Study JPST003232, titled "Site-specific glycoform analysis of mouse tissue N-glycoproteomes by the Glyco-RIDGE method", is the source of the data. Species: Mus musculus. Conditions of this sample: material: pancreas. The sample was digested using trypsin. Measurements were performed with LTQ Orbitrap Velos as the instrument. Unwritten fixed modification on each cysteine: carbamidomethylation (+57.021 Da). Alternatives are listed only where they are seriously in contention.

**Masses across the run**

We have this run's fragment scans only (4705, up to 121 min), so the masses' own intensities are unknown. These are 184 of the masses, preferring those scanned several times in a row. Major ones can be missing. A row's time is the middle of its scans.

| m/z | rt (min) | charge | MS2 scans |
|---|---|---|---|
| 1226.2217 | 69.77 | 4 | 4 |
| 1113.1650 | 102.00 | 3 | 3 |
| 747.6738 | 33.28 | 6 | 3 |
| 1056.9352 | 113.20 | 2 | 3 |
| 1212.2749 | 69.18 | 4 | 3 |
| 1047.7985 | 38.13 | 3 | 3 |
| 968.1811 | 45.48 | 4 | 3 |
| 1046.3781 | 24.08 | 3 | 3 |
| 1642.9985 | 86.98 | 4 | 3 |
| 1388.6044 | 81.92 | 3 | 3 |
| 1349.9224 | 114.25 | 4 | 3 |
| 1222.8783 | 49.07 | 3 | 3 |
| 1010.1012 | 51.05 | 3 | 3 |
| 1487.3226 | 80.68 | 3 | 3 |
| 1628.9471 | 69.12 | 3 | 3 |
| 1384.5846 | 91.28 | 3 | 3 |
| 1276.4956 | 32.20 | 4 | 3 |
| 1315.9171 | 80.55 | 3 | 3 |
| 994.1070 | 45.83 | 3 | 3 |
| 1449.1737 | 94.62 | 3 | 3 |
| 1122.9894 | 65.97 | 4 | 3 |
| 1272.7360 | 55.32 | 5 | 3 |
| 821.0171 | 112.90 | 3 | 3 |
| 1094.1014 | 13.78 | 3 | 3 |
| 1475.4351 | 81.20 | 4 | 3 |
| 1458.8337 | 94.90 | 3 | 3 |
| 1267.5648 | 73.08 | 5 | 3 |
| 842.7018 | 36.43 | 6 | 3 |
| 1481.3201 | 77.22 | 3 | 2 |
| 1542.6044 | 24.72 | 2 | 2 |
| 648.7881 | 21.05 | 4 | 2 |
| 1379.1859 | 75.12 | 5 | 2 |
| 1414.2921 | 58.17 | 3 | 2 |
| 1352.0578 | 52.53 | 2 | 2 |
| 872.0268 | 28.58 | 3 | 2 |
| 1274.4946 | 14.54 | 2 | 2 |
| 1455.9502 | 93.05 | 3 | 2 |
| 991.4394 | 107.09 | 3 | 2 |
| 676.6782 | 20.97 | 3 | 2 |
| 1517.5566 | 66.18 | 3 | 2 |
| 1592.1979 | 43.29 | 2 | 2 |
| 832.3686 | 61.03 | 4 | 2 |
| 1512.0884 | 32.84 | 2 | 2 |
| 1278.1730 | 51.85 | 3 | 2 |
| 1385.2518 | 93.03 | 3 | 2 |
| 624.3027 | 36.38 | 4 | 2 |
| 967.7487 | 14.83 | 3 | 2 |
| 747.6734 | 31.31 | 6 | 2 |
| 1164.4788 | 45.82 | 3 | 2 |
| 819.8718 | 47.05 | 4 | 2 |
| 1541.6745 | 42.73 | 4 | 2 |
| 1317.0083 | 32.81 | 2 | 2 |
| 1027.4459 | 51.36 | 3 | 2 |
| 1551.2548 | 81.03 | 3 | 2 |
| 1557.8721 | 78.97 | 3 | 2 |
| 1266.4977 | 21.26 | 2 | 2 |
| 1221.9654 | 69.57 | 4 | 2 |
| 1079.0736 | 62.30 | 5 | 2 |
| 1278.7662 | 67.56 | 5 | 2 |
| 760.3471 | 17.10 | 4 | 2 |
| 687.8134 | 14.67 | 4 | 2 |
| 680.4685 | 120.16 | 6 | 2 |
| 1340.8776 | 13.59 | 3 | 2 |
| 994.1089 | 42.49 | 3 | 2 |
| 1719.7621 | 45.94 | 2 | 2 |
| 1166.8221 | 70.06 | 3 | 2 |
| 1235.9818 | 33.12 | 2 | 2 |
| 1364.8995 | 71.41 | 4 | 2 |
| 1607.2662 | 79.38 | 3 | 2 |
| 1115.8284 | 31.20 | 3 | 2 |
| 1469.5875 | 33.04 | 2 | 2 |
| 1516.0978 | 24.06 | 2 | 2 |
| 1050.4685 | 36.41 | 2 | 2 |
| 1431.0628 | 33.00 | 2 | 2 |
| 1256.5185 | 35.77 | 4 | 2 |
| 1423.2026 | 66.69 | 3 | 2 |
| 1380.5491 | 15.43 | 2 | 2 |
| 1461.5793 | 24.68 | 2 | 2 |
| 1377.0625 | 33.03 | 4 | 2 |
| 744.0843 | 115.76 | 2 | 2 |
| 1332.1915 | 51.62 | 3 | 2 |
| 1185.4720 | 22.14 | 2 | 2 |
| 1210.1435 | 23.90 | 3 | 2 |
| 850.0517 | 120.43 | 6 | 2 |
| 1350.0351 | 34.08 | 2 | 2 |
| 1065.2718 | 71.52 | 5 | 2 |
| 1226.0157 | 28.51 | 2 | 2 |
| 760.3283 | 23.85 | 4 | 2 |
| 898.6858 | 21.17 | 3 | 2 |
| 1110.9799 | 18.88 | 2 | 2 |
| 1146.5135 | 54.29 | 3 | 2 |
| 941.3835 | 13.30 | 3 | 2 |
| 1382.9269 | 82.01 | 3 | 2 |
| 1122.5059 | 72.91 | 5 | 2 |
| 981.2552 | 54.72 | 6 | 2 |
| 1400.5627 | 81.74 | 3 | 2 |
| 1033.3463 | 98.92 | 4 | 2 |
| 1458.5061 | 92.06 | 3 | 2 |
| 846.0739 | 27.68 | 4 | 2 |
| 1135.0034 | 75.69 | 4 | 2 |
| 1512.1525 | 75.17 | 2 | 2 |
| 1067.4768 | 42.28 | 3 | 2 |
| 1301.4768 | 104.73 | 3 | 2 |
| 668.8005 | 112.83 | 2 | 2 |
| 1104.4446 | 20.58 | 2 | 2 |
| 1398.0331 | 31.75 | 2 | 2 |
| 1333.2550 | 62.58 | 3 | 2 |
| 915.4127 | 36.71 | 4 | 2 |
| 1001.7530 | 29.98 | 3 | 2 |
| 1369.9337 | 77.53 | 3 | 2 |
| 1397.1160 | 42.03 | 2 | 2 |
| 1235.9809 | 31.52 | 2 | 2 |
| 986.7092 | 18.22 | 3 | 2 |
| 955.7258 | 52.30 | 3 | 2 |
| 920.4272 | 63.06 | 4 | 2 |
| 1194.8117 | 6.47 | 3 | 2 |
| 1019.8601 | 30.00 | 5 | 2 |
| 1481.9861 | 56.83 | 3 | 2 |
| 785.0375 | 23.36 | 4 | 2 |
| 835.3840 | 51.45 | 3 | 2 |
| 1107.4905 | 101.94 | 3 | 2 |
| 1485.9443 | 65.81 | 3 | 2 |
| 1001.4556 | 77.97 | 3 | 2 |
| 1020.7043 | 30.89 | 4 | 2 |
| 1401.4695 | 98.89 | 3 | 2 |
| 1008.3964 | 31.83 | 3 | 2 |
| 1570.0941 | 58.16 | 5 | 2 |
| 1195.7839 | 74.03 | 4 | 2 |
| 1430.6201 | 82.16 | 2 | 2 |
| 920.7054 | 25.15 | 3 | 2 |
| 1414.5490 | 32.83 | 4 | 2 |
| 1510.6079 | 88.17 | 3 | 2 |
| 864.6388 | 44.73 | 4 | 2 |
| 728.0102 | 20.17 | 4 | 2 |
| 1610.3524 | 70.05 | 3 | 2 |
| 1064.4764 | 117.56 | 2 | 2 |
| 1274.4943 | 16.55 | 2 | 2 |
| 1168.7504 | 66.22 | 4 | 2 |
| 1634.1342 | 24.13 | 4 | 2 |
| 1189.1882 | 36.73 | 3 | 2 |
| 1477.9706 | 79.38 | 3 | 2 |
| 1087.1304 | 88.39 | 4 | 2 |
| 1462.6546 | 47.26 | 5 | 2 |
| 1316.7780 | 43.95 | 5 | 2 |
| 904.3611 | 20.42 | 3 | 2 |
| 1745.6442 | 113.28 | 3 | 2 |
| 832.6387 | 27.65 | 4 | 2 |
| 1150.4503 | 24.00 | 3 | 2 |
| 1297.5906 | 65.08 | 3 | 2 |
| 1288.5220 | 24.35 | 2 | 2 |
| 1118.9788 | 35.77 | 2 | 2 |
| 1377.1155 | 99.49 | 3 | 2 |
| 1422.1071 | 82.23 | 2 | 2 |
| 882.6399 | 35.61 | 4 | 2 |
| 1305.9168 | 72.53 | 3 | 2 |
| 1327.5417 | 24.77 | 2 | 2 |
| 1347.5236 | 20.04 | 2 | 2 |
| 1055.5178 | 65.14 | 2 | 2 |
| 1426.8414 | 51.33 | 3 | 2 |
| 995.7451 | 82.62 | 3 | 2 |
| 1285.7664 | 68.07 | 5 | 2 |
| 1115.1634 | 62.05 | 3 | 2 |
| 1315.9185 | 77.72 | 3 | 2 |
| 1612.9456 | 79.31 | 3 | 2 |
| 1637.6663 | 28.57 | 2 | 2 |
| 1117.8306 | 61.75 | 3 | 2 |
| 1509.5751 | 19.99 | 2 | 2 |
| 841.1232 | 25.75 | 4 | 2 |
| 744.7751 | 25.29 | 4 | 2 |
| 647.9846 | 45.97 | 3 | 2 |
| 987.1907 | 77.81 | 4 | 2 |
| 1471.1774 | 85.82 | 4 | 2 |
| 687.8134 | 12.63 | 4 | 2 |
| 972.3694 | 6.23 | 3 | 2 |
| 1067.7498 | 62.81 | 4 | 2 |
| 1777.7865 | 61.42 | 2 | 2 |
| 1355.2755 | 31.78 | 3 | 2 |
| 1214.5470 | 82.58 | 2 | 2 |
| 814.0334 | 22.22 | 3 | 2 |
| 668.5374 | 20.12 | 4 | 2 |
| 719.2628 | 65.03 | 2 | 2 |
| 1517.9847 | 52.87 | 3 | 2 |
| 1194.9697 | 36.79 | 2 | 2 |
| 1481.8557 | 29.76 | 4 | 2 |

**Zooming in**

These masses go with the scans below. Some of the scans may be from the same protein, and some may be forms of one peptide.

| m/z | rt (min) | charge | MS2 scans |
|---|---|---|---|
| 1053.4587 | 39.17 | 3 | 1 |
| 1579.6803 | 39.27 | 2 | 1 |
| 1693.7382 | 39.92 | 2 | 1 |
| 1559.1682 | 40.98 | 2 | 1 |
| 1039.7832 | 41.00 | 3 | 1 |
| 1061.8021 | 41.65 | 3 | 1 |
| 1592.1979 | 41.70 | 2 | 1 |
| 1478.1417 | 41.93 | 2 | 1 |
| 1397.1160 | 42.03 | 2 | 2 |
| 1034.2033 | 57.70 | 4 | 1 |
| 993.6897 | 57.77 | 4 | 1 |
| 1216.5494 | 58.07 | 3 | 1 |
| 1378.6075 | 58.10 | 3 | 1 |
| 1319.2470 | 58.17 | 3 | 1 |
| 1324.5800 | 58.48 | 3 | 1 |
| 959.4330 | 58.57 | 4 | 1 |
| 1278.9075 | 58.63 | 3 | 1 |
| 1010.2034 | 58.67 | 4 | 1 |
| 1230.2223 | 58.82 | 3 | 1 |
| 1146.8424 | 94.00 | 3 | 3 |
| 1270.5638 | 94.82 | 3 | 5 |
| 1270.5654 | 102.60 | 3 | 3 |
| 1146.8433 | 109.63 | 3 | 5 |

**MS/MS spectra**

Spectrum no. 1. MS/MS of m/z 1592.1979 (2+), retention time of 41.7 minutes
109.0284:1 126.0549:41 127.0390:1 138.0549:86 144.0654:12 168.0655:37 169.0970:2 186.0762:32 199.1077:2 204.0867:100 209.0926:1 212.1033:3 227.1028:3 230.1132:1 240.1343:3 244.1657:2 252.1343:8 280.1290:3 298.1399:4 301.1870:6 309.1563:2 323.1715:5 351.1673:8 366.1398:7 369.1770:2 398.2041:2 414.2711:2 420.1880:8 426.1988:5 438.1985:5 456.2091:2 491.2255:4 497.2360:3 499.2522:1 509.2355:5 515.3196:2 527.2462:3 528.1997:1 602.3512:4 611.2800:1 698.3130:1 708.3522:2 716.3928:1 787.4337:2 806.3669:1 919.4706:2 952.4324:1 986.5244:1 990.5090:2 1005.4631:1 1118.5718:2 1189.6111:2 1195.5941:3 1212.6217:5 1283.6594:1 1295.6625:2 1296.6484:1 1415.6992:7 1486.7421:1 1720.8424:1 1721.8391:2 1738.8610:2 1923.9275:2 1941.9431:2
Rank 1: EPAASAPEAQANSTLGPK with an N-glycan of about 1445 Da, composition not settled
Estimated probability: 90%
Peak assignments: 138.05 = HexNAc fragment oxonium, 144.07 = HexNAc fragment oxonium, 168.07 = HexNAc-2H2O oxonium, 169.10 = int(PA), 186.08 = HexNAc-H2O oxonium, 199.11 = a2, 204.09 = HexNAc oxonium, 209.09 = b2-H2O, 212.10 = int(AAS-H2O), 227.10 = b2, 230.11 = int(AAS), 240.13 = int(PAA), 244.17 = y2, 280.13 = b3-H2O, 298.14 = b3, 301.19 = y3, 351.17 = b4-H2O, 366.14 = HexHexNAc oxonium, 369.18 = b4, 398.20 = int(PAASA), 414.27 = y4, 426.20 = int(PEAQ), 438.20 = b5-H2O, 456.21 = b5, 497.24 = int(PEAQA), 499.25 = a6, 509.24 = b6-H2O, 515.32 = y5, 527.25 = b6, 602.35 = y6, 611.28 = int(PEAQAN), 716.39 = y7, 787.43 = y8, 806.37 = b9-H2O, 952.43 = b10, 986.52 = y10, 1005.46 = b11-H2O, 1195.59 = y12-NH3, 1212.62 = y12, 1283.66 = y13, 1738.86 = Y0, 1941.94 = Y1

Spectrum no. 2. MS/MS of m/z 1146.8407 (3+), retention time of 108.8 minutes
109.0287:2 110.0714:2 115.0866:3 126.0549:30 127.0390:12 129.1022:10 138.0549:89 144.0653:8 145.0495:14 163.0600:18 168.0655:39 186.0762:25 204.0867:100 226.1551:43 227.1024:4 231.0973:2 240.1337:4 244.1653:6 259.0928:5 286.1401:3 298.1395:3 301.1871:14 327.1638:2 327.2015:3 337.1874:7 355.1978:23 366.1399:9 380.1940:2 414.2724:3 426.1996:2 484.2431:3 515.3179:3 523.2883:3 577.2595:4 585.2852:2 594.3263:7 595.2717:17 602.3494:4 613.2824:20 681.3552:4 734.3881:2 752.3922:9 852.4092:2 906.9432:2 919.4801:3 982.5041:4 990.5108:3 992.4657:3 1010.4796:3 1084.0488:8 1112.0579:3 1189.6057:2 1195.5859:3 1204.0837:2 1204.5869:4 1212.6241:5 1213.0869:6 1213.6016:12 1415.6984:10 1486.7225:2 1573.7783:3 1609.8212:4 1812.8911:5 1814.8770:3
Rank 1: no confident match

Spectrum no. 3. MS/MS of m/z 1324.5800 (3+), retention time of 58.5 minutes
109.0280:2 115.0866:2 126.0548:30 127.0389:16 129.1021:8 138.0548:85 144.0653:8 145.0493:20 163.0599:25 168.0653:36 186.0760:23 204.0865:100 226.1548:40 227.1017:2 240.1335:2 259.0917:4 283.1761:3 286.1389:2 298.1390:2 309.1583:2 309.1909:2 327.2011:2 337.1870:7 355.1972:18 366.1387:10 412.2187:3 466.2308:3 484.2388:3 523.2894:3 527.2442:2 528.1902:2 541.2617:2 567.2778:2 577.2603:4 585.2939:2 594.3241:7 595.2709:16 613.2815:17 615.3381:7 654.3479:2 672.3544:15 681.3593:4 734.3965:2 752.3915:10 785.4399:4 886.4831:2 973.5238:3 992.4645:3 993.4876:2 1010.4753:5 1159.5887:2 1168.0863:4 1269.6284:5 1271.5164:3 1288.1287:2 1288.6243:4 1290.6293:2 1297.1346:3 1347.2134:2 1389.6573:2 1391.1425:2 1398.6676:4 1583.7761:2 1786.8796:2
Rank 1: EEPKEPAASAPEAQAN(HexNAc2Hex6)STLGPKEEL
Estimated probability: 90%
Peak assignments: 138.05 = HexNAc fragment oxonium, 144.07 = HexNAc fragment oxonium, 168.07 = HexNAc-2H2O oxonium, 186.08 = HexNAc-H2O oxonium, 204.09 = HexNAc oxonium, 226.15 = int(PK), 227.10 = int(EP), 240.13 = int(PAA), 259.09 = b2, 283.18 = int(GPK), 298.14 = b5-H2O++, 337.19 = int(EPK-H2O), 355.20 = int(EPK), 366.14 = HexHexNAc oxonium, 412.22 = int(GPKE), 466.23 = b4-H2O, 484.24 = b4, 523.29 = int(PKEPA), 528.19 = Hex2HexNAc oxonium, 594.32 = int(PKEPAA), 595.27 = b5-H2O, 613.28 = b5, 615.34 = y5, 654.35 = y6-H2O, 672.35 = y6, 785.44 = y7, 886.48 = y8, 973.52 = y9, 992.46 = b10-H2O, 1010.48 = b10, 1159.59 = y23-NH3++, 1168.09 = y23++, 1269.63 = y12-NH3, 1297.13 = Y0++, 1398.67 = Y1++, 1583.78 = y15

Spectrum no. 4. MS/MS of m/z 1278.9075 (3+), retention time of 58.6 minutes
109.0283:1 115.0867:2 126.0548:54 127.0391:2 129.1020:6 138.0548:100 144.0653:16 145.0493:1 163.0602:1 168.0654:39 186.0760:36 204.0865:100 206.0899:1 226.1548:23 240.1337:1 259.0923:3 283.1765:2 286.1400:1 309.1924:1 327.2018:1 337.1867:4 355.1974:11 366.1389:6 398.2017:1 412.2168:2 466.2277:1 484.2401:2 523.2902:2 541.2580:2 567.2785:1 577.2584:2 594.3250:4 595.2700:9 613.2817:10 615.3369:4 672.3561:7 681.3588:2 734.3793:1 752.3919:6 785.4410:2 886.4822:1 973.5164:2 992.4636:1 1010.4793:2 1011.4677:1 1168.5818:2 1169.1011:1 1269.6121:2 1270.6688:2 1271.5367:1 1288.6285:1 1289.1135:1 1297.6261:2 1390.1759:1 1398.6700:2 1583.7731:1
Rank 1: none found

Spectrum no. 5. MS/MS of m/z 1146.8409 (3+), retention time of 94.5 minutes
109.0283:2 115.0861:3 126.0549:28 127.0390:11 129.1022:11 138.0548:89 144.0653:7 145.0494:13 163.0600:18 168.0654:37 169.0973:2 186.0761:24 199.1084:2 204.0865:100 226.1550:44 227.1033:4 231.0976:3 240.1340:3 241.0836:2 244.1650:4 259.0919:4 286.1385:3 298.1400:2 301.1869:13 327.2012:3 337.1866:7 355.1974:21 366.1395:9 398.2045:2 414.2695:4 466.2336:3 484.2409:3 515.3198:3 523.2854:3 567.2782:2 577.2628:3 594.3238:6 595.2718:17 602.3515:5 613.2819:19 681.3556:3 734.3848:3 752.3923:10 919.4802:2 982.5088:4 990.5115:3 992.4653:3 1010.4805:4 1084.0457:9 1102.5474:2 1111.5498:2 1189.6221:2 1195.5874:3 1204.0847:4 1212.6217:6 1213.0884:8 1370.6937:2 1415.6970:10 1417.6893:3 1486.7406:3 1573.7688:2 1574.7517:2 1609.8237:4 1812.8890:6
Rank 1: EEPKEPAASAPEAQAN(HexNAc2Hex5)STLGPK
Estimated probability: 90%
Peak assignments: 129.10 = y1-H2O, 138.05 = HexNAc fragment oxonium, 144.07 = HexNAc fragment oxonium, 168.07 = HexNAc-2H2O oxonium, 169.10 = int(PA), 186.08 = HexNAc-H2O oxonium, 199.11 = int(EP-CO), 204.09 = HexNAc oxonium, 226.16 = y2-H2O, 227.10 = int(EP), 231.10 = a2, 240.13 = int(PAA), 241.08 = b2-H2O, 244.17 = y2, 259.09 = b2, 298.14 = b5-H2O++, 301.19 = y3, 337.19 = int(EPK-H2O), 355.20 = int(EPK), 366.14 = HexHexNAc oxonium, 398.20 = int(PAASA), 414.27 = y4, 466.23 = b4-H2O, 484.24 = b4, 515.32 = y5, 523.29 = int(PKEPA), 594.32 = int(PKEPAA), 595.27 = b5-H2O, 602.35 = y6, 613.28 = b5, 982.51 = y20++, 992.47 = b10-H2O, 1010.48 = b10, 1111.55 = Y0++, 1195.59 = y12-NH3, 1212.62 = y12, 1213.09 = Y1++, 1370.69 = y14, 1609.82 = y17

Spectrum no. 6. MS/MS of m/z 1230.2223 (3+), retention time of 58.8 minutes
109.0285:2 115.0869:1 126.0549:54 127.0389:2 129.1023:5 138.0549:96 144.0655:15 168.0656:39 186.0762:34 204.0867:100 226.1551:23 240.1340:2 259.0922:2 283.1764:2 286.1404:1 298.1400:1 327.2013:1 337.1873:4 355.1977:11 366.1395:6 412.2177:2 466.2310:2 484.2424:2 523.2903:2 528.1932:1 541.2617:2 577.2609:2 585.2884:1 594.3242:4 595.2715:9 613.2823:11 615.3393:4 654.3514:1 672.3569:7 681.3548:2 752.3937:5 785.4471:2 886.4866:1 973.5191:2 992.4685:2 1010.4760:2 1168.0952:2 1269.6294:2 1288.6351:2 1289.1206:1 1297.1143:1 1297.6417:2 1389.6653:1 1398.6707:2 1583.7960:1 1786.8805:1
Rank 1: no peptide assigned

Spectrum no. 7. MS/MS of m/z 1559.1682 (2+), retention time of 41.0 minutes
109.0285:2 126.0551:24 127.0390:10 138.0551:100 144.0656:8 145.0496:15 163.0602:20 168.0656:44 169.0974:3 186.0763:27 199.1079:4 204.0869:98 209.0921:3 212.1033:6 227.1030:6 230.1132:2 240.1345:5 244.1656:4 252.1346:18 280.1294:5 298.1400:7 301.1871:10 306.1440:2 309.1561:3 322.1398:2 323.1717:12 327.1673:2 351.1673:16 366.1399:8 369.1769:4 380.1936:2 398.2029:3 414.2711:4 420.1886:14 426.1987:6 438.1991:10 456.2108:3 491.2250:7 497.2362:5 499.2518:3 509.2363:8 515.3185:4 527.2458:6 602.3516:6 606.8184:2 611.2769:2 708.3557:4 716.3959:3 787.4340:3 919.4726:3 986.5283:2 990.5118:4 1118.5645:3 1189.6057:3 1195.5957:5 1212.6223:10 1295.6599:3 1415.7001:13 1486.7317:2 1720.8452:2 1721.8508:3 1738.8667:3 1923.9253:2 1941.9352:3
Rank 1: EPAASAPEAQAN(HexNAc2Hex6)STLGPK
Estimated probability: 90%
Peak assignments: 138.06 = HexNAc fragment oxonium, 144.07 = HexNAc fragment oxonium, 168.07 = HexNAc-2H2O oxonium, 169.10 = int(PA), 186.08 = HexNAc-H2O oxonium, 199.11 = a2, 204.09 = HexNAc oxonium, 209.09 = b2-H2O, 212.10 = int(AAS-H2O), 227.10 = b2, 230.11 = int(AAS), 240.13 = int(PAA), 244.17 = y2, 280.13 = b3-H2O, 298.14 = b3, 301.19 = y3, 327.17 = int(PAAS), 351.17 = b4-H2O, 366.14 = HexHexNAc oxonium, 369.18 = b4, 398.20 = int(PAASA), 414.27 = y4, 426.20 = int(PEAQ), 438.20 = b5-H2O, 456.21 = b5, 497.24 = int(PEAQA), 499.25 = a6, 509.24 = b6-H2O, 515.32 = y5, 527.25 = b6, 602.35 = y6, 606.82 = y12++, 611.28 = int(PEAQAN), 716.40 = y7, 787.43 = y8, 986.53 = y10, 1195.60 = y12-NH3, 1212.62 = y12, 1738.87 = Y0, 1941.94 = Y1

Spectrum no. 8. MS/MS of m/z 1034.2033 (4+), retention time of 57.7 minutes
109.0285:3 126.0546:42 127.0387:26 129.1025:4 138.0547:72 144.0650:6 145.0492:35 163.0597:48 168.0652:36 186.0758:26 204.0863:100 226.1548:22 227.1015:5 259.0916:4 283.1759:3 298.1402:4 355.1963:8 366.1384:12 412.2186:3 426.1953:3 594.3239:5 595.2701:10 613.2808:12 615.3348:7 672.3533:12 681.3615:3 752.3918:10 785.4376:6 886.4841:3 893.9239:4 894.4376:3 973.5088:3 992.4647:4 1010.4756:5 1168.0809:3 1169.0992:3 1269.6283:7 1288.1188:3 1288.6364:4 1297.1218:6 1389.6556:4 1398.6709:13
Rank 1: EEPKEPAASAPEAQAN(HexNAc2Hex7)STLGPKEEL
Estimated probability: 90%
Peak assignments: 138.05 = HexNAc fragment oxonium, 144.07 = HexNAc fragment oxonium, 168.07 = HexNAc-2H2O oxonium, 186.08 = HexNAc-H2O oxonium, 204.09 = HexNAc oxonium, 226.15 = int(PK), 227.10 = int(EP), 259.09 = b2, 283.18 = int(GPK), 298.14 = b5-H2O++, 355.20 = int(EPK), 366.14 = HexHexNAc oxonium, 412.22 = int(GPKE), 426.20 = int(PEAQ), 594.32 = int(PKEPAA), 595.27 = b5-H2O, 613.28 = b5, 615.33 = y5, 672.35 = y6, 785.44 = y7, 886.48 = y8, 973.51 = y9, 992.46 = b10-H2O, 1010.48 = b10, 1168.08 = y23++, 1269.63 = y12-NH3, 1297.12 = Y0++, 1398.67 = Y1++

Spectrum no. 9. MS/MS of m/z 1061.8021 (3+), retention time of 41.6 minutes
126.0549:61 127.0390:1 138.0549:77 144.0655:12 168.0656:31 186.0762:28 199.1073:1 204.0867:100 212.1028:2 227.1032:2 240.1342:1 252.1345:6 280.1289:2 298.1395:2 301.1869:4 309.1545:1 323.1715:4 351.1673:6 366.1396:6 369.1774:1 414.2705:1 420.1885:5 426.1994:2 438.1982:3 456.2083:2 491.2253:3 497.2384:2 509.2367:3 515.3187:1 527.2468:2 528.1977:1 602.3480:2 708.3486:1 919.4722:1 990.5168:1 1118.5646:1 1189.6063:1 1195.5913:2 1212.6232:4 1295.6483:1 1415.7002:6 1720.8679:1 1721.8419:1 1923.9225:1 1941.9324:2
Rank 1: no peptide assigned

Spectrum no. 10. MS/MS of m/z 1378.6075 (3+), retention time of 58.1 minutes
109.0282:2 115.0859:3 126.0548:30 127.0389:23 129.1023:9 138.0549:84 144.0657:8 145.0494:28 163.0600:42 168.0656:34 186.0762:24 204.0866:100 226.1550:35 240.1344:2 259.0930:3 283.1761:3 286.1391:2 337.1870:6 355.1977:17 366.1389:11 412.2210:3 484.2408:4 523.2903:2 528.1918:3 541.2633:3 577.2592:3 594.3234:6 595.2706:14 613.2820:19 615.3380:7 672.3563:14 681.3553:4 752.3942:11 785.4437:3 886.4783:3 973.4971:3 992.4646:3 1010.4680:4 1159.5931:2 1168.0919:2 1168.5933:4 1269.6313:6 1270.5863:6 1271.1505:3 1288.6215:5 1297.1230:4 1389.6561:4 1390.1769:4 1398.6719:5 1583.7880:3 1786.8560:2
Rank 1: EEPKEPAASAPEAQAN(HexNAc2Hex7)STLGPKEEL
Estimated probability: 90%
Peak assignments: 138.05 = HexNAc fragment oxonium, 144.07 = HexNAc fragment oxonium, 168.07 = HexNAc-2H2O oxonium, 186.08 = HexNAc-H2O oxonium, 204.09 = HexNAc oxonium, 226.16 = int(PK), 240.13 = int(PAA), 259.09 = b2, 283.18 = int(GPK), 337.19 = int(EPK-H2O), 355.20 = int(EPK), 366.14 = HexHexNAc oxonium, 412.22 = int(GPKE), 484.24 = b4, 523.29 = int(PKEPA), 528.19 = Hex2HexNAc oxonium, 594.32 = int(PKEPAA), 595.27 = b5-H2O, 613.28 = b5, 615.34 = y5, 672.36 = y6, 785.44 = y7, 886.48 = y8, 992.46 = b10-H2O, 1010.47 = b10, 1159.59 = y23-NH3++, 1168.09 = y23++, 1168.59 = y23++ isotope, 1269.63 = y12-NH3, 1297.12 = Y0++, 1398.67 = Y1++, 1583.79 = y15

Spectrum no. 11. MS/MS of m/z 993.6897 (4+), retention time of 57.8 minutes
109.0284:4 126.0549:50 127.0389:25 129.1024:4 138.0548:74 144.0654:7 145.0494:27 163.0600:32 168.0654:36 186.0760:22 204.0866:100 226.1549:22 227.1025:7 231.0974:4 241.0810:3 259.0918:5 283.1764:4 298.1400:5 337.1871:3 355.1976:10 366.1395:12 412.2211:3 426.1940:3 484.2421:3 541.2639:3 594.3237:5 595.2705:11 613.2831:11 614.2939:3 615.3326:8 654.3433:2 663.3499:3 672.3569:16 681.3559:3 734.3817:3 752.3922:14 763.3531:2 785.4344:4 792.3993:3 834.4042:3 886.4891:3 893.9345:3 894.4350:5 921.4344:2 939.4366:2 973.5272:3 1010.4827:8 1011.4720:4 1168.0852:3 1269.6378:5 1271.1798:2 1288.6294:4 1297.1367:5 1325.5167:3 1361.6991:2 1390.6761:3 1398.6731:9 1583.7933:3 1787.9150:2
Rank 1: EEPKEPAASAPEAQAN(HexNAc2Hex6)STLGPKEEL
Estimated probability: 90%
Peak assignments: 138.05 = HexNAc fragment oxonium, 144.07 = HexNAc fragment oxonium, 168.07 = HexNAc-2H2O oxonium, 186.08 = HexNAc-H2O oxonium, 204.09 = HexNAc oxonium, 226.15 = int(PK), 227.10 = int(EP), 231.10 = a2, 241.08 = b2-H2O, 259.09 = b2, 283.18 = int(GPK), 298.14 = b5-H2O++, 337.19 = int(EPK-H2O), 355.20 = int(EPK), 366.14 = HexHexNAc oxonium, 412.22 = int(GPKE), 484.24 = b4, 594.32 = int(PKEPAA), 595.27 = b5-H2O, 613.28 = b5, 615.33 = y5, 654.34 = y6-H2O, 672.36 = y6, 763.35 = b7-H2O, 785.43 = y7, 792.40 = y15++, 834.40 = b8-H2O, 886.49 = y8, 921.43 = b9-H2O, 939.44 = b9, 973.53 = y9, 1010.48 = b10, 1168.09 = y23++, 1269.64 = y12-NH3, 1297.14 = Y0++, 1398.67 = Y1++, 1583.79 = y15

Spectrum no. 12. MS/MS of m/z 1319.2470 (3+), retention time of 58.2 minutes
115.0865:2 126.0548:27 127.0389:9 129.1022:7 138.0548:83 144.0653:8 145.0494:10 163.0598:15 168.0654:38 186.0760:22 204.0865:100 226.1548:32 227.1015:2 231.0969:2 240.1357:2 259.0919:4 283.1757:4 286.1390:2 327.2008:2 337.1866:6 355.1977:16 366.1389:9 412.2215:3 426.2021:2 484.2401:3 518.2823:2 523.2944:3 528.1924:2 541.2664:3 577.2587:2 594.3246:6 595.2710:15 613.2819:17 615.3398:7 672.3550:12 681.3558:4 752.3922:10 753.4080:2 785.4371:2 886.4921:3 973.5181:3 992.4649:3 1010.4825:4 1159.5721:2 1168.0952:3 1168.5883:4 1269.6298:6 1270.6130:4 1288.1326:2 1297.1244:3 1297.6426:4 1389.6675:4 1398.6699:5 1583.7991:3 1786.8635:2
Rank 1: EEPKEPAASAPEAQANSTLGPKEEL with an N-glycan of about 1362 Da, composition not settled
Estimated probability: 90%
Peak assignments: 138.05 = HexNAc fragment oxonium, 144.07 = HexNAc fragment oxonium, 168.07 = HexNAc-2H2O oxonium, 186.08 = HexNAc-H2O oxonium, 204.09 = HexNAc oxonium, 226.15 = int(PK), 227.10 = int(EP), 231.10 = a2, 240.14 = int(PAA), 259.09 = b2, 283.18 = int(GPK), 337.19 = int(EPK-H2O), 355.20 = int(EPK), 366.14 = HexHexNAc oxonium, 412.22 = int(GPKE), 484.24 = b4, 518.28 = y4, 528.19 = Hex2HexNAc oxonium, 594.32 = int(PKEPAA), 595.27 = b5-H2O, 613.28 = b5, 615.34 = y5, 672.36 = y6, 785.44 = y7, 886.49 = y8, 973.52 = y9, 992.46 = b10-H2O, 1010.48 = b10, 1159.57 = y23-NH3++, 1168.10 = y23++, 1168.59 = y23++ isotope, 1269.63 = y12-NH3, 1297.12 = Y0++, 1398.67 = Y1++, 1583.80 = y15

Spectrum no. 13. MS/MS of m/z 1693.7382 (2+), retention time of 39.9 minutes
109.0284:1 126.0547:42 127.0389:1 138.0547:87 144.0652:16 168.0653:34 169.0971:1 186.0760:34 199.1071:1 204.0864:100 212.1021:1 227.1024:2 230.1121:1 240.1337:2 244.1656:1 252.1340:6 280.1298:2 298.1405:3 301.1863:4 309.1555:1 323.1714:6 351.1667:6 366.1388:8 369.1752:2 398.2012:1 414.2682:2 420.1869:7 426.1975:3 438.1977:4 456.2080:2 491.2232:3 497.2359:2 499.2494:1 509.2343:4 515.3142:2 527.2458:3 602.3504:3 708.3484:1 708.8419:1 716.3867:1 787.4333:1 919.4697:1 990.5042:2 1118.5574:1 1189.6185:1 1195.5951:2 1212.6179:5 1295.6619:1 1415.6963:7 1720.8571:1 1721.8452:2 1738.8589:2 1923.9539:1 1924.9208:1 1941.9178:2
Rank 1: EPAASAPEAQANSTLGPK, glycosylated (about 1648 Da of glycan, composition uncertain)
Estimated probability: 90%
Peak assignments: 138.05 = HexNAc fragment oxonium, 144.07 = HexNAc fragment oxonium, 168.07 = HexNAc-2H2O oxonium, 169.10 = int(PA), 186.08 = HexNAc-H2O oxonium, 199.11 = a2, 204.09 = HexNAc oxonium, 212.10 = int(AAS-H2O), 227.10 = b2, 230.11 = int(AAS), 240.13 = int(PAA), 244.17 = y2, 280.13 = b3-H2O, 298.14 = b3, 301.19 = y3, 351.17 = b4-H2O, 366.14 = HexHexNAc oxonium, 369.18 = b4, 398.20 = int(PAASA), 414.27 = y4, 426.20 = int(PEAQ), 438.20 = b5-H2O, 456.21 = b5, 497.24 = int(PEAQA), 499.25 = a6, 509.23 = b6-H2O, 515.31 = y5, 527.25 = b6, 602.35 = y6, 716.39 = y7, 787.43 = y8, 1195.60 = y12-NH3, 1212.62 = y12, 1738.86 = Y0, 1941.92 = Y1

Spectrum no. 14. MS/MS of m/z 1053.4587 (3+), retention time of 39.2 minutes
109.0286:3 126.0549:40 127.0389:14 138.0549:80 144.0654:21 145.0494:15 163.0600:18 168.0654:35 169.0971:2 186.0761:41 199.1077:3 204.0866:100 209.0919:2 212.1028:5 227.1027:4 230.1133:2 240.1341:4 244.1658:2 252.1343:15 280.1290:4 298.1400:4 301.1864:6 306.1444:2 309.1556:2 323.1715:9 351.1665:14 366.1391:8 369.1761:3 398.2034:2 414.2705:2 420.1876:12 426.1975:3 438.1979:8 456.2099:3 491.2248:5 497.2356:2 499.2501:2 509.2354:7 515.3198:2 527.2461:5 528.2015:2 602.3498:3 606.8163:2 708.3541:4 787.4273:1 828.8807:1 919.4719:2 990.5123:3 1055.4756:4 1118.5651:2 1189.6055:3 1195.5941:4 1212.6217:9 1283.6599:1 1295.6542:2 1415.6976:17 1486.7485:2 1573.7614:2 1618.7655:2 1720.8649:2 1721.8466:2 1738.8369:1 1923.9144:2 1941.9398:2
Rank 1: none found

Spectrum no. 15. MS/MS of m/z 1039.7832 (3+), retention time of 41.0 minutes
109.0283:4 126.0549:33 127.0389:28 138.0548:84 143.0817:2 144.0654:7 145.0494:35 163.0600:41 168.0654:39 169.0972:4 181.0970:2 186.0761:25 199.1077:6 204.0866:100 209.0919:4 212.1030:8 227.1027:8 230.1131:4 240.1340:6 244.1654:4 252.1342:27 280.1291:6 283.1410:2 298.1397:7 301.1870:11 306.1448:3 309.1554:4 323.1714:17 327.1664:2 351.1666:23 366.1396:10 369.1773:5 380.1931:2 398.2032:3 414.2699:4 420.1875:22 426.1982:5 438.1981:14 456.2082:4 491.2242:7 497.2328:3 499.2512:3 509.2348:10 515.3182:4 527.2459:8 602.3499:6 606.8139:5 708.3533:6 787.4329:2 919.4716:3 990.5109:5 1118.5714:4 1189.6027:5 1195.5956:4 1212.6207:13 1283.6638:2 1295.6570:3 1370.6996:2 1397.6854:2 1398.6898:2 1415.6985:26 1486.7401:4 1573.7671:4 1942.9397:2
Rank 1: not identified

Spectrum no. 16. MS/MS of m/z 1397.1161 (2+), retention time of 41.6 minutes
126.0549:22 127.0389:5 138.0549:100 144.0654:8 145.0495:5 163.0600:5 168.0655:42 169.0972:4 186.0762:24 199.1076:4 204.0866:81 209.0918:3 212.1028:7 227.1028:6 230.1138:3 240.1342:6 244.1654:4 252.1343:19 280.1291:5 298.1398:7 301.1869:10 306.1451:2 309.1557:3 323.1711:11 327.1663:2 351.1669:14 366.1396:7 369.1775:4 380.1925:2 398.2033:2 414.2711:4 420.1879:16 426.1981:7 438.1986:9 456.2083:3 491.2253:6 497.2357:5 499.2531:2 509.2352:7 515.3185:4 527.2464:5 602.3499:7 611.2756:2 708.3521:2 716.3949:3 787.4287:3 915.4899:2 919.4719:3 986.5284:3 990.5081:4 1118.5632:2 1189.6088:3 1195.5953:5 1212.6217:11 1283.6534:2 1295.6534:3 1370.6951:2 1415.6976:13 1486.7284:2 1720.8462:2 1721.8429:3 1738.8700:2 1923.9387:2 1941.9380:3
Rank 1: EPAASAPEAQAN(HexNAc2Hex4)STLGPK
Estimated probability: 90%
Peak assignments: 138.05 = HexNAc fragment oxonium, 144.07 = HexNAc fragment oxonium, 168.07 = HexNAc-2H2O oxonium, 169.10 = int(PA), 186.08 = HexNAc-H2O oxonium, 199.11 = a2, 204.09 = HexNAc oxonium, 209.09 = b2-H2O, 212.10 = int(AAS-H2O), 227.10 = b2, 230.11 = int(AAS), 240.13 = int(PAA), 244.17 = y2, 280.13 = b3-H2O, 298.14 = b3, 301.19 = y3, 327.17 = int(PAAS), 351.17 = b4-H2O, 366.14 = HexHexNAc oxonium, 369.18 = b4, 398.20 = int(PAASA), 414.27 = y4, 426.20 = int(PEAQ), 438.20 = b5-H2O, 456.21 = b5, 497.24 = int(PEAQA), 499.25 = a6, 509.24 = b6-H2O, 515.32 = y5, 527.25 = b6, 602.35 = y6, 611.28 = int(PEAQAN), 716.39 = y7, 787.43 = y8, 915.49 = y9, 986.53 = y10, 1195.60 = y12-NH3, 1212.62 = y12, 1283.65 = y13, 1370.70 = y14, 1738.87 = Y0, 1941.94 = Y1

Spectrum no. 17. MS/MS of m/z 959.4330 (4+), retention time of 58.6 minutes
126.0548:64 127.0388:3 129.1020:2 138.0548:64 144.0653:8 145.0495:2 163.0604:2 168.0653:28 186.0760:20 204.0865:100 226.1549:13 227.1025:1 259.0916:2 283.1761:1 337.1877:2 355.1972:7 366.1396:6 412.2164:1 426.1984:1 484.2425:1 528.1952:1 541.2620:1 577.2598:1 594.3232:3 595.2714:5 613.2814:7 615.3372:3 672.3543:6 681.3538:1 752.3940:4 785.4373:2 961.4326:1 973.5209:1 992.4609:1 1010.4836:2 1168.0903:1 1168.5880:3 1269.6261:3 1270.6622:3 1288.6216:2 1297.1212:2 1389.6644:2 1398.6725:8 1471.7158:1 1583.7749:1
Rank 1: EEPKEPAASAPEAQAN(HexNAc3Hex3Fuc1)STLGPKEEL
Estimated probability: 90%
Peak assignments: 138.05 = HexNAc fragment oxonium, 144.07 = HexNAc fragment oxonium, 168.07 = HexNAc-2H2O oxonium, 186.08 = HexNAc-H2O oxonium, 204.09 = HexNAc oxonium, 226.15 = int(PK), 227.10 = int(EP), 259.09 = b2, 283.18 = int(GPK), 337.19 = int(EPK-H2O), 355.20 = int(EPK), 366.14 = HexHexNAc oxonium, 412.22 = int(GPKE), 426.20 = int(PEAQ), 484.24 = b4, 528.20 = Hex2HexNAc oxonium, 594.32 = int(PKEPAA), 595.27 = b5-H2O, 613.28 = b5, 615.34 = y5, 672.35 = y6, 785.44 = y7, 973.52 = y9, 992.46 = b10-H2O, 1010.48 = b10, 1168.09 = y23++, 1168.59 = y23++ isotope, 1269.63 = y12-NH3, 1297.12 = Y0++, 1398.67 = Y1++, 1471.72 = Y1+Fuc++, 1583.77 = y15

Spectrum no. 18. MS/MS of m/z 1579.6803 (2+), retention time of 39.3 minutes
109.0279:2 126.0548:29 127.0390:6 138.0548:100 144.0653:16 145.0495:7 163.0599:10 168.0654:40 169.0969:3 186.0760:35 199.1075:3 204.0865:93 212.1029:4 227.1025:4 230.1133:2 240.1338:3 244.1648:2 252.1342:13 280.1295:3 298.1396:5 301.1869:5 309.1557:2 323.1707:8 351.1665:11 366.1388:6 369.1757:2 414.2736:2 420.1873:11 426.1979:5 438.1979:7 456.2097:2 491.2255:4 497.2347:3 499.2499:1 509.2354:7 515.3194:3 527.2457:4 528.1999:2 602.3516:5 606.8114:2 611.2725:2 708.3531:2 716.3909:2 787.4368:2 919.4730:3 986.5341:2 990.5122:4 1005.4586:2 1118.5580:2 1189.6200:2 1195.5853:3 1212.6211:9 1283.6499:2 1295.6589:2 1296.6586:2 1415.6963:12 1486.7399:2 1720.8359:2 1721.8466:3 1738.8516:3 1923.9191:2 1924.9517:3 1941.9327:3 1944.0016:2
Rank 1: EPAASAPEAQAN(HexNAc3Hex5)STLGPK
Estimated probability: 90%
Peak assignments: 138.05 = HexNAc fragment oxonium, 144.07 = HexNAc fragment oxonium, 168.07 = HexNAc-2H2O oxonium, 169.10 = int(PA), 186.08 = HexNAc-H2O oxonium, 199.11 = a2, 204.09 = HexNAc oxonium, 212.10 = int(AAS-H2O), 227.10 = b2, 230.11 = int(AAS), 240.13 = int(PAA), 244.16 = y2, 280.13 = b3-H2O, 298.14 = b3, 301.19 = y3, 351.17 = b4-H2O, 366.14 = HexHexNAc oxonium, 369.18 = b4, 414.27 = y4, 426.20 = int(PEAQ), 438.20 = b5-H2O, 456.21 = b5, 497.23 = int(PEAQA), 499.25 = a6, 509.24 = b6-H2O, 515.32 = y5, 527.25 = b6, 528.20 = Hex2HexNAc oxonium, 602.35 = y6, 606.81 = y12++, 716.39 = y7, 787.44 = y8, 986.53 = y10, 1005.46 = b11-H2O, 1195.59 = y12-NH3, 1212.62 = y12, 1283.65 = y13, 1738.85 = Y0, 1941.93 = Y1

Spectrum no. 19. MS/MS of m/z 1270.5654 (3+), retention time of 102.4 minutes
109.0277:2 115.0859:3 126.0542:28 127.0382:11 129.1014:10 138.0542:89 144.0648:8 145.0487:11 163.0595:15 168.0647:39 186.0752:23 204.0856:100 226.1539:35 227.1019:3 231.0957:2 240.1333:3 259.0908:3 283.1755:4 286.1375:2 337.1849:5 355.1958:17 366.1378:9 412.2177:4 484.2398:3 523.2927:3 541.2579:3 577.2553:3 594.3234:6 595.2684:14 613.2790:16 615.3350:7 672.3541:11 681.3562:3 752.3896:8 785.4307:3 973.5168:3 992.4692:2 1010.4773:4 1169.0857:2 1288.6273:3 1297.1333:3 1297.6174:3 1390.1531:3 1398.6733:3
Rank 1: EEPKEPAASAPEAQAN(HexNAc2Hex5)STLGPKEEL
Estimated probability: 90%
Peak assignments: 138.05 = HexNAc fragment oxonium, 144.06 = HexNAc fragment oxonium, 168.06 = HexNAc-2H2O oxonium, 186.08 = HexNAc-H2O oxonium, 204.09 = HexNAc oxonium, 226.15 = int(PK), 227.10 = int(EP), 231.10 = a2, 240.13 = int(PAA), 259.09 = b2, 283.18 = int(GPK), 337.18 = int(EPK-H2O), 355.20 = int(EPK), 366.14 = HexHexNAc oxonium, 412.22 = int(GPKE), 484.24 = b4, 594.32 = int(PKEPAA), 595.27 = b5-H2O, 613.28 = b5, 615.34 = y5, 672.35 = y6, 785.43 = y7, 973.52 = y9, 992.47 = b10-H2O, 1010.48 = b10, 1297.13 = Y0++, 1398.67 = Y1++

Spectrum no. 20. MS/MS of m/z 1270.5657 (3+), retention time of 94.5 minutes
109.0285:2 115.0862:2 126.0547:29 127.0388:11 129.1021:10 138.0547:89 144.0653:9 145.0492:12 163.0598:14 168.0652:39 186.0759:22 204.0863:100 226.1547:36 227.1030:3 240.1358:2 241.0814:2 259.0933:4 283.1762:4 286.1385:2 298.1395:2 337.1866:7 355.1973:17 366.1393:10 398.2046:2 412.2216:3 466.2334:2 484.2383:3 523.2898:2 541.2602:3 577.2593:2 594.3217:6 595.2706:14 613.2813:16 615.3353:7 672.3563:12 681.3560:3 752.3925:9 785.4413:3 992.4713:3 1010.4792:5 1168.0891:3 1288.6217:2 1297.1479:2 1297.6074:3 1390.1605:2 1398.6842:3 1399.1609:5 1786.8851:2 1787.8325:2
Rank 1: EEPKEPAASAPEAQAN(HexNAc2Hex5)STLGPKEEL
Estimated probability: 90%
Peak assignments: 138.05 = HexNAc fragment oxonium, 144.07 = HexNAc fragment oxonium, 168.07 = HexNAc-2H2O oxonium, 186.08 = HexNAc-H2O oxonium, 204.09 = HexNAc oxonium, 226.15 = int(PK), 227.10 = int(EP), 240.14 = int(PAA), 241.08 = b2-H2O, 259.09 = b2, 283.18 = int(GPK), 298.14 = b5-H2O++, 337.19 = int(EPK-H2O), 355.20 = int(EPK), 366.14 = HexHexNAc oxonium, 398.20 = int(PAASA), 412.22 = int(GPKE), 466.23 = b4-H2O, 484.24 = b4, 523.29 = int(PKEPA), 594.32 = int(PKEPAA), 595.27 = b5-H2O, 613.28 = b5, 615.34 = y5, 672.36 = y6, 785.44 = y7, 992.47 = b10-H2O, 1010.48 = b10, 1168.09 = y23++, 1297.15 = Y0++, 1398.68 = Y1++

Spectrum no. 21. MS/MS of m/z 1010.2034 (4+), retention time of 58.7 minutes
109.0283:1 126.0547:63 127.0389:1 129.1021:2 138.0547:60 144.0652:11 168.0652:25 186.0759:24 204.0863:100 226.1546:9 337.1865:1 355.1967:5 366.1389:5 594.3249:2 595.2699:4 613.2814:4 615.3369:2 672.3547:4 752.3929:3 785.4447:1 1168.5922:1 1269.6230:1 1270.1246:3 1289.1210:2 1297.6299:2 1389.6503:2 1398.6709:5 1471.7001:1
Rank 1: unknown

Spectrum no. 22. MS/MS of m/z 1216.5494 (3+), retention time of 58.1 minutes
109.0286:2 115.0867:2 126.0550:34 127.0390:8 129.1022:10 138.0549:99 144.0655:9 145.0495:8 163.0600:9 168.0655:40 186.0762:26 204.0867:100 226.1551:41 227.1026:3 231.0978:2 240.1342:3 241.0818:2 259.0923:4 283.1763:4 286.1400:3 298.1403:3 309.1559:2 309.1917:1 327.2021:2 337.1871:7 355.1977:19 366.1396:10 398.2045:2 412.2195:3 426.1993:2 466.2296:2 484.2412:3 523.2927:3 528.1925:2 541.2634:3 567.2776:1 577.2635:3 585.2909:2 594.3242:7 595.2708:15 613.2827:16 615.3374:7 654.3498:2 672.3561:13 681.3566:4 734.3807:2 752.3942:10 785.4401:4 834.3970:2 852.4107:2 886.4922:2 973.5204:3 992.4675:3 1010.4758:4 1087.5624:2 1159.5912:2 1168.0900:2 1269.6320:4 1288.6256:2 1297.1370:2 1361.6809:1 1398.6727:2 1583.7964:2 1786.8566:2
Rank 1: EEPKEPAASAPEAQAN(HexNAc2Hex4)STLGPKEEL
Estimated probability: 90%
Peak assignments: 138.05 = HexNAc fragment oxonium, 144.07 = HexNAc fragment oxonium, 168.07 = HexNAc-2H2O oxonium, 186.08 = HexNAc-H2O oxonium, 204.09 = HexNAc oxonium, 226.16 = int(PK), 227.10 = int(EP), 231.10 = a2, 240.13 = int(PAA), 241.08 = b2-H2O, 259.09 = b2, 283.18 = int(GPK), 298.14 = b5-H2O++, 337.19 = int(EPK-H2O), 355.20 = int(EPK), 366.14 = HexHexNAc oxonium, 398.20 = int(PAASA), 412.22 = int(GPKE), 426.20 = int(PEAQ), 466.23 = b4-H2O, 484.24 = b4, 528.19 = Hex2HexNAc oxonium, 585.29 = a5, 594.32 = int(PKEPAA), 595.27 = b5-H2O, 613.28 = b5, 615.34 = y5, 654.35 = y6-H2O, 672.36 = y6, 785.44 = y7, 834.40 = b8-H2O, 852.41 = b8, 886.49 = y8, 973.52 = y9, 992.47 = b10-H2O, 1010.48 = b10, 1087.56 = y10, 1168.09 = y23++, 1269.63 = y12-NH3, 1297.14 = Y0++, 1398.67 = Y1++, 1583.80 = y15

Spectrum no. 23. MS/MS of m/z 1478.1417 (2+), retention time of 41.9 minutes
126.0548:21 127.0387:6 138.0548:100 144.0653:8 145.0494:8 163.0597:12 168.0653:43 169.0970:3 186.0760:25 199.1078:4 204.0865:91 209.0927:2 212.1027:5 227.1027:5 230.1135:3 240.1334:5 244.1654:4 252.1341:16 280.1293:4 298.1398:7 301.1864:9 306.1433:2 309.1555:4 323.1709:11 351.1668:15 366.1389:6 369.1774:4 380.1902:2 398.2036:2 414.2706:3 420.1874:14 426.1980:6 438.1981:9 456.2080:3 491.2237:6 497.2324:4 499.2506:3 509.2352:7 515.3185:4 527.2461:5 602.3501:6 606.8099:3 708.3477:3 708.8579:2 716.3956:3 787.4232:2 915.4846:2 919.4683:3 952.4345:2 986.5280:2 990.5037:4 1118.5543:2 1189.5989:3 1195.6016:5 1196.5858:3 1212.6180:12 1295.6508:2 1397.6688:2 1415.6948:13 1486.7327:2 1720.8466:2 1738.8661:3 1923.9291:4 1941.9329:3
Rank 1: EPAASAPEAQAN(HexNAc2Hex5)STLGPK
Estimated probability: 90%
Peak assignments: 138.05 = HexNAc fragment oxonium, 144.07 = HexNAc fragment oxonium, 168.07 = HexNAc-2H2O oxonium, 169.10 = int(PA), 186.08 = HexNAc-H2O oxonium, 199.11 = a2, 204.09 = HexNAc oxonium, 209.09 = b2-H2O, 212.10 = int(AAS-H2O), 227.10 = b2, 230.11 = int(AAS), 240.13 = int(PAA), 244.17 = y2, 280.13 = b3-H2O, 298.14 = b3, 301.19 = y3, 351.17 = b4-H2O, 366.14 = HexHexNAc oxonium, 369.18 = b4, 398.20 = int(PAASA), 414.27 = y4, 426.20 = int(PEAQ), 438.20 = b5-H2O, 456.21 = b5, 497.23 = int(PEAQA), 499.25 = a6, 509.24 = b6-H2O, 515.32 = y5, 527.25 = b6, 602.35 = y6, 606.81 = y12++, 716.40 = y7, 787.42 = y8, 915.48 = y9, 952.43 = b10, 986.53 = y10, 1195.60 = y12-NH3, 1212.62 = y12, 1738.87 = Y0, 1941.93 = Y1

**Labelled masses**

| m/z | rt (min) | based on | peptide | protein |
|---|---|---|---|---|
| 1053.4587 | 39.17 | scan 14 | no label | - |
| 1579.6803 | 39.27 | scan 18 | EPAASAPEAQAN(HexNAc3Hex5)STLGPK | Pdia2 |
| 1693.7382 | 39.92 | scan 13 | EPAASAPEAQANSTLGPK plus an N-glycan near 1648 Da; its composition is open | Pdia2 |
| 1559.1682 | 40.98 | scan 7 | EPAASAPEAQAN(HexNAc2Hex6)STLGPK | Pdia2 |
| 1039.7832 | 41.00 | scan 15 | no label | - |
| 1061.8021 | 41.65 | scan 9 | no label | - |
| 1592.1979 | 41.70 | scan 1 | EPAASAPEAQANSTLGPK carrying about 1445 Da of N-glycan of unsettled composition | Pdia2 |
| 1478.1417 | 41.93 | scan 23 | EPAASAPEAQAN(HexNAc2Hex5)STLGPK | Pdia2 |
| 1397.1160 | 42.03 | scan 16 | EPAASAPEAQAN(HexNAc2Hex4)STLGPK | Pdia2 |
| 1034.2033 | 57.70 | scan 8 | EEPKEPAASAPEAQAN(HexNAc2Hex7)STLGPKEEL | Pdia2 |
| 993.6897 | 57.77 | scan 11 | EEPKEPAASAPEAQAN(HexNAc2Hex6)STLGPKEEL | Pdia2 |
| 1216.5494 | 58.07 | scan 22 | EEPKEPAASAPEAQAN(HexNAc2Hex4)STLGPKEEL | Pdia2 |
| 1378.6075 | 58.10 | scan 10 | EEPKEPAASAPEAQAN(HexNAc2Hex7)STLGPKEEL | Pdia2 |
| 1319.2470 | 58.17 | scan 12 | EEPKEPAASAPEAQANSTLGPKEEL with an N-glycan of about 1362 Da, composition not settled | Pdia2 |
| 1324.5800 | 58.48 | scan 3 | EEPKEPAASAPEAQAN(HexNAc2Hex6)STLGPKEEL | Pdia2 |
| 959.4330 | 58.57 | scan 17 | EEPKEPAASAPEAQAN(HexNAc3Hex3Fuc1)STLGPKEEL | Pdia2 |
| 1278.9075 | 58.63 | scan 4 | no label | - |
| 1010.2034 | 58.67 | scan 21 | no label | - |
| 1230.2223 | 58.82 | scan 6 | no label | - |
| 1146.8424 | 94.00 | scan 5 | EEPKEPAASAPEAQAN(HexNAc2Hex5)STLGPK | Pdia2 |
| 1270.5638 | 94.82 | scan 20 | EEPKEPAASAPEAQAN(HexNAc2Hex5)STLGPKEEL | Pdia2 |
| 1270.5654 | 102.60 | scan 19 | EEPKEPAASAPEAQAN(HexNAc2Hex5)STLGPKEEL | Pdia2 |
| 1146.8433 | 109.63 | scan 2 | no label | - |

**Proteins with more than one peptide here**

- Scans 1, 3, 5, 7, 8, 10, 11, 12, 13, 16, 17, 18, 19, 20, 22 and 23: 3 peptides of Protein disulfide-isomerase A2 (Pdia2, D3Z6P0). These scans cover residues 503-527 of its 527 residues.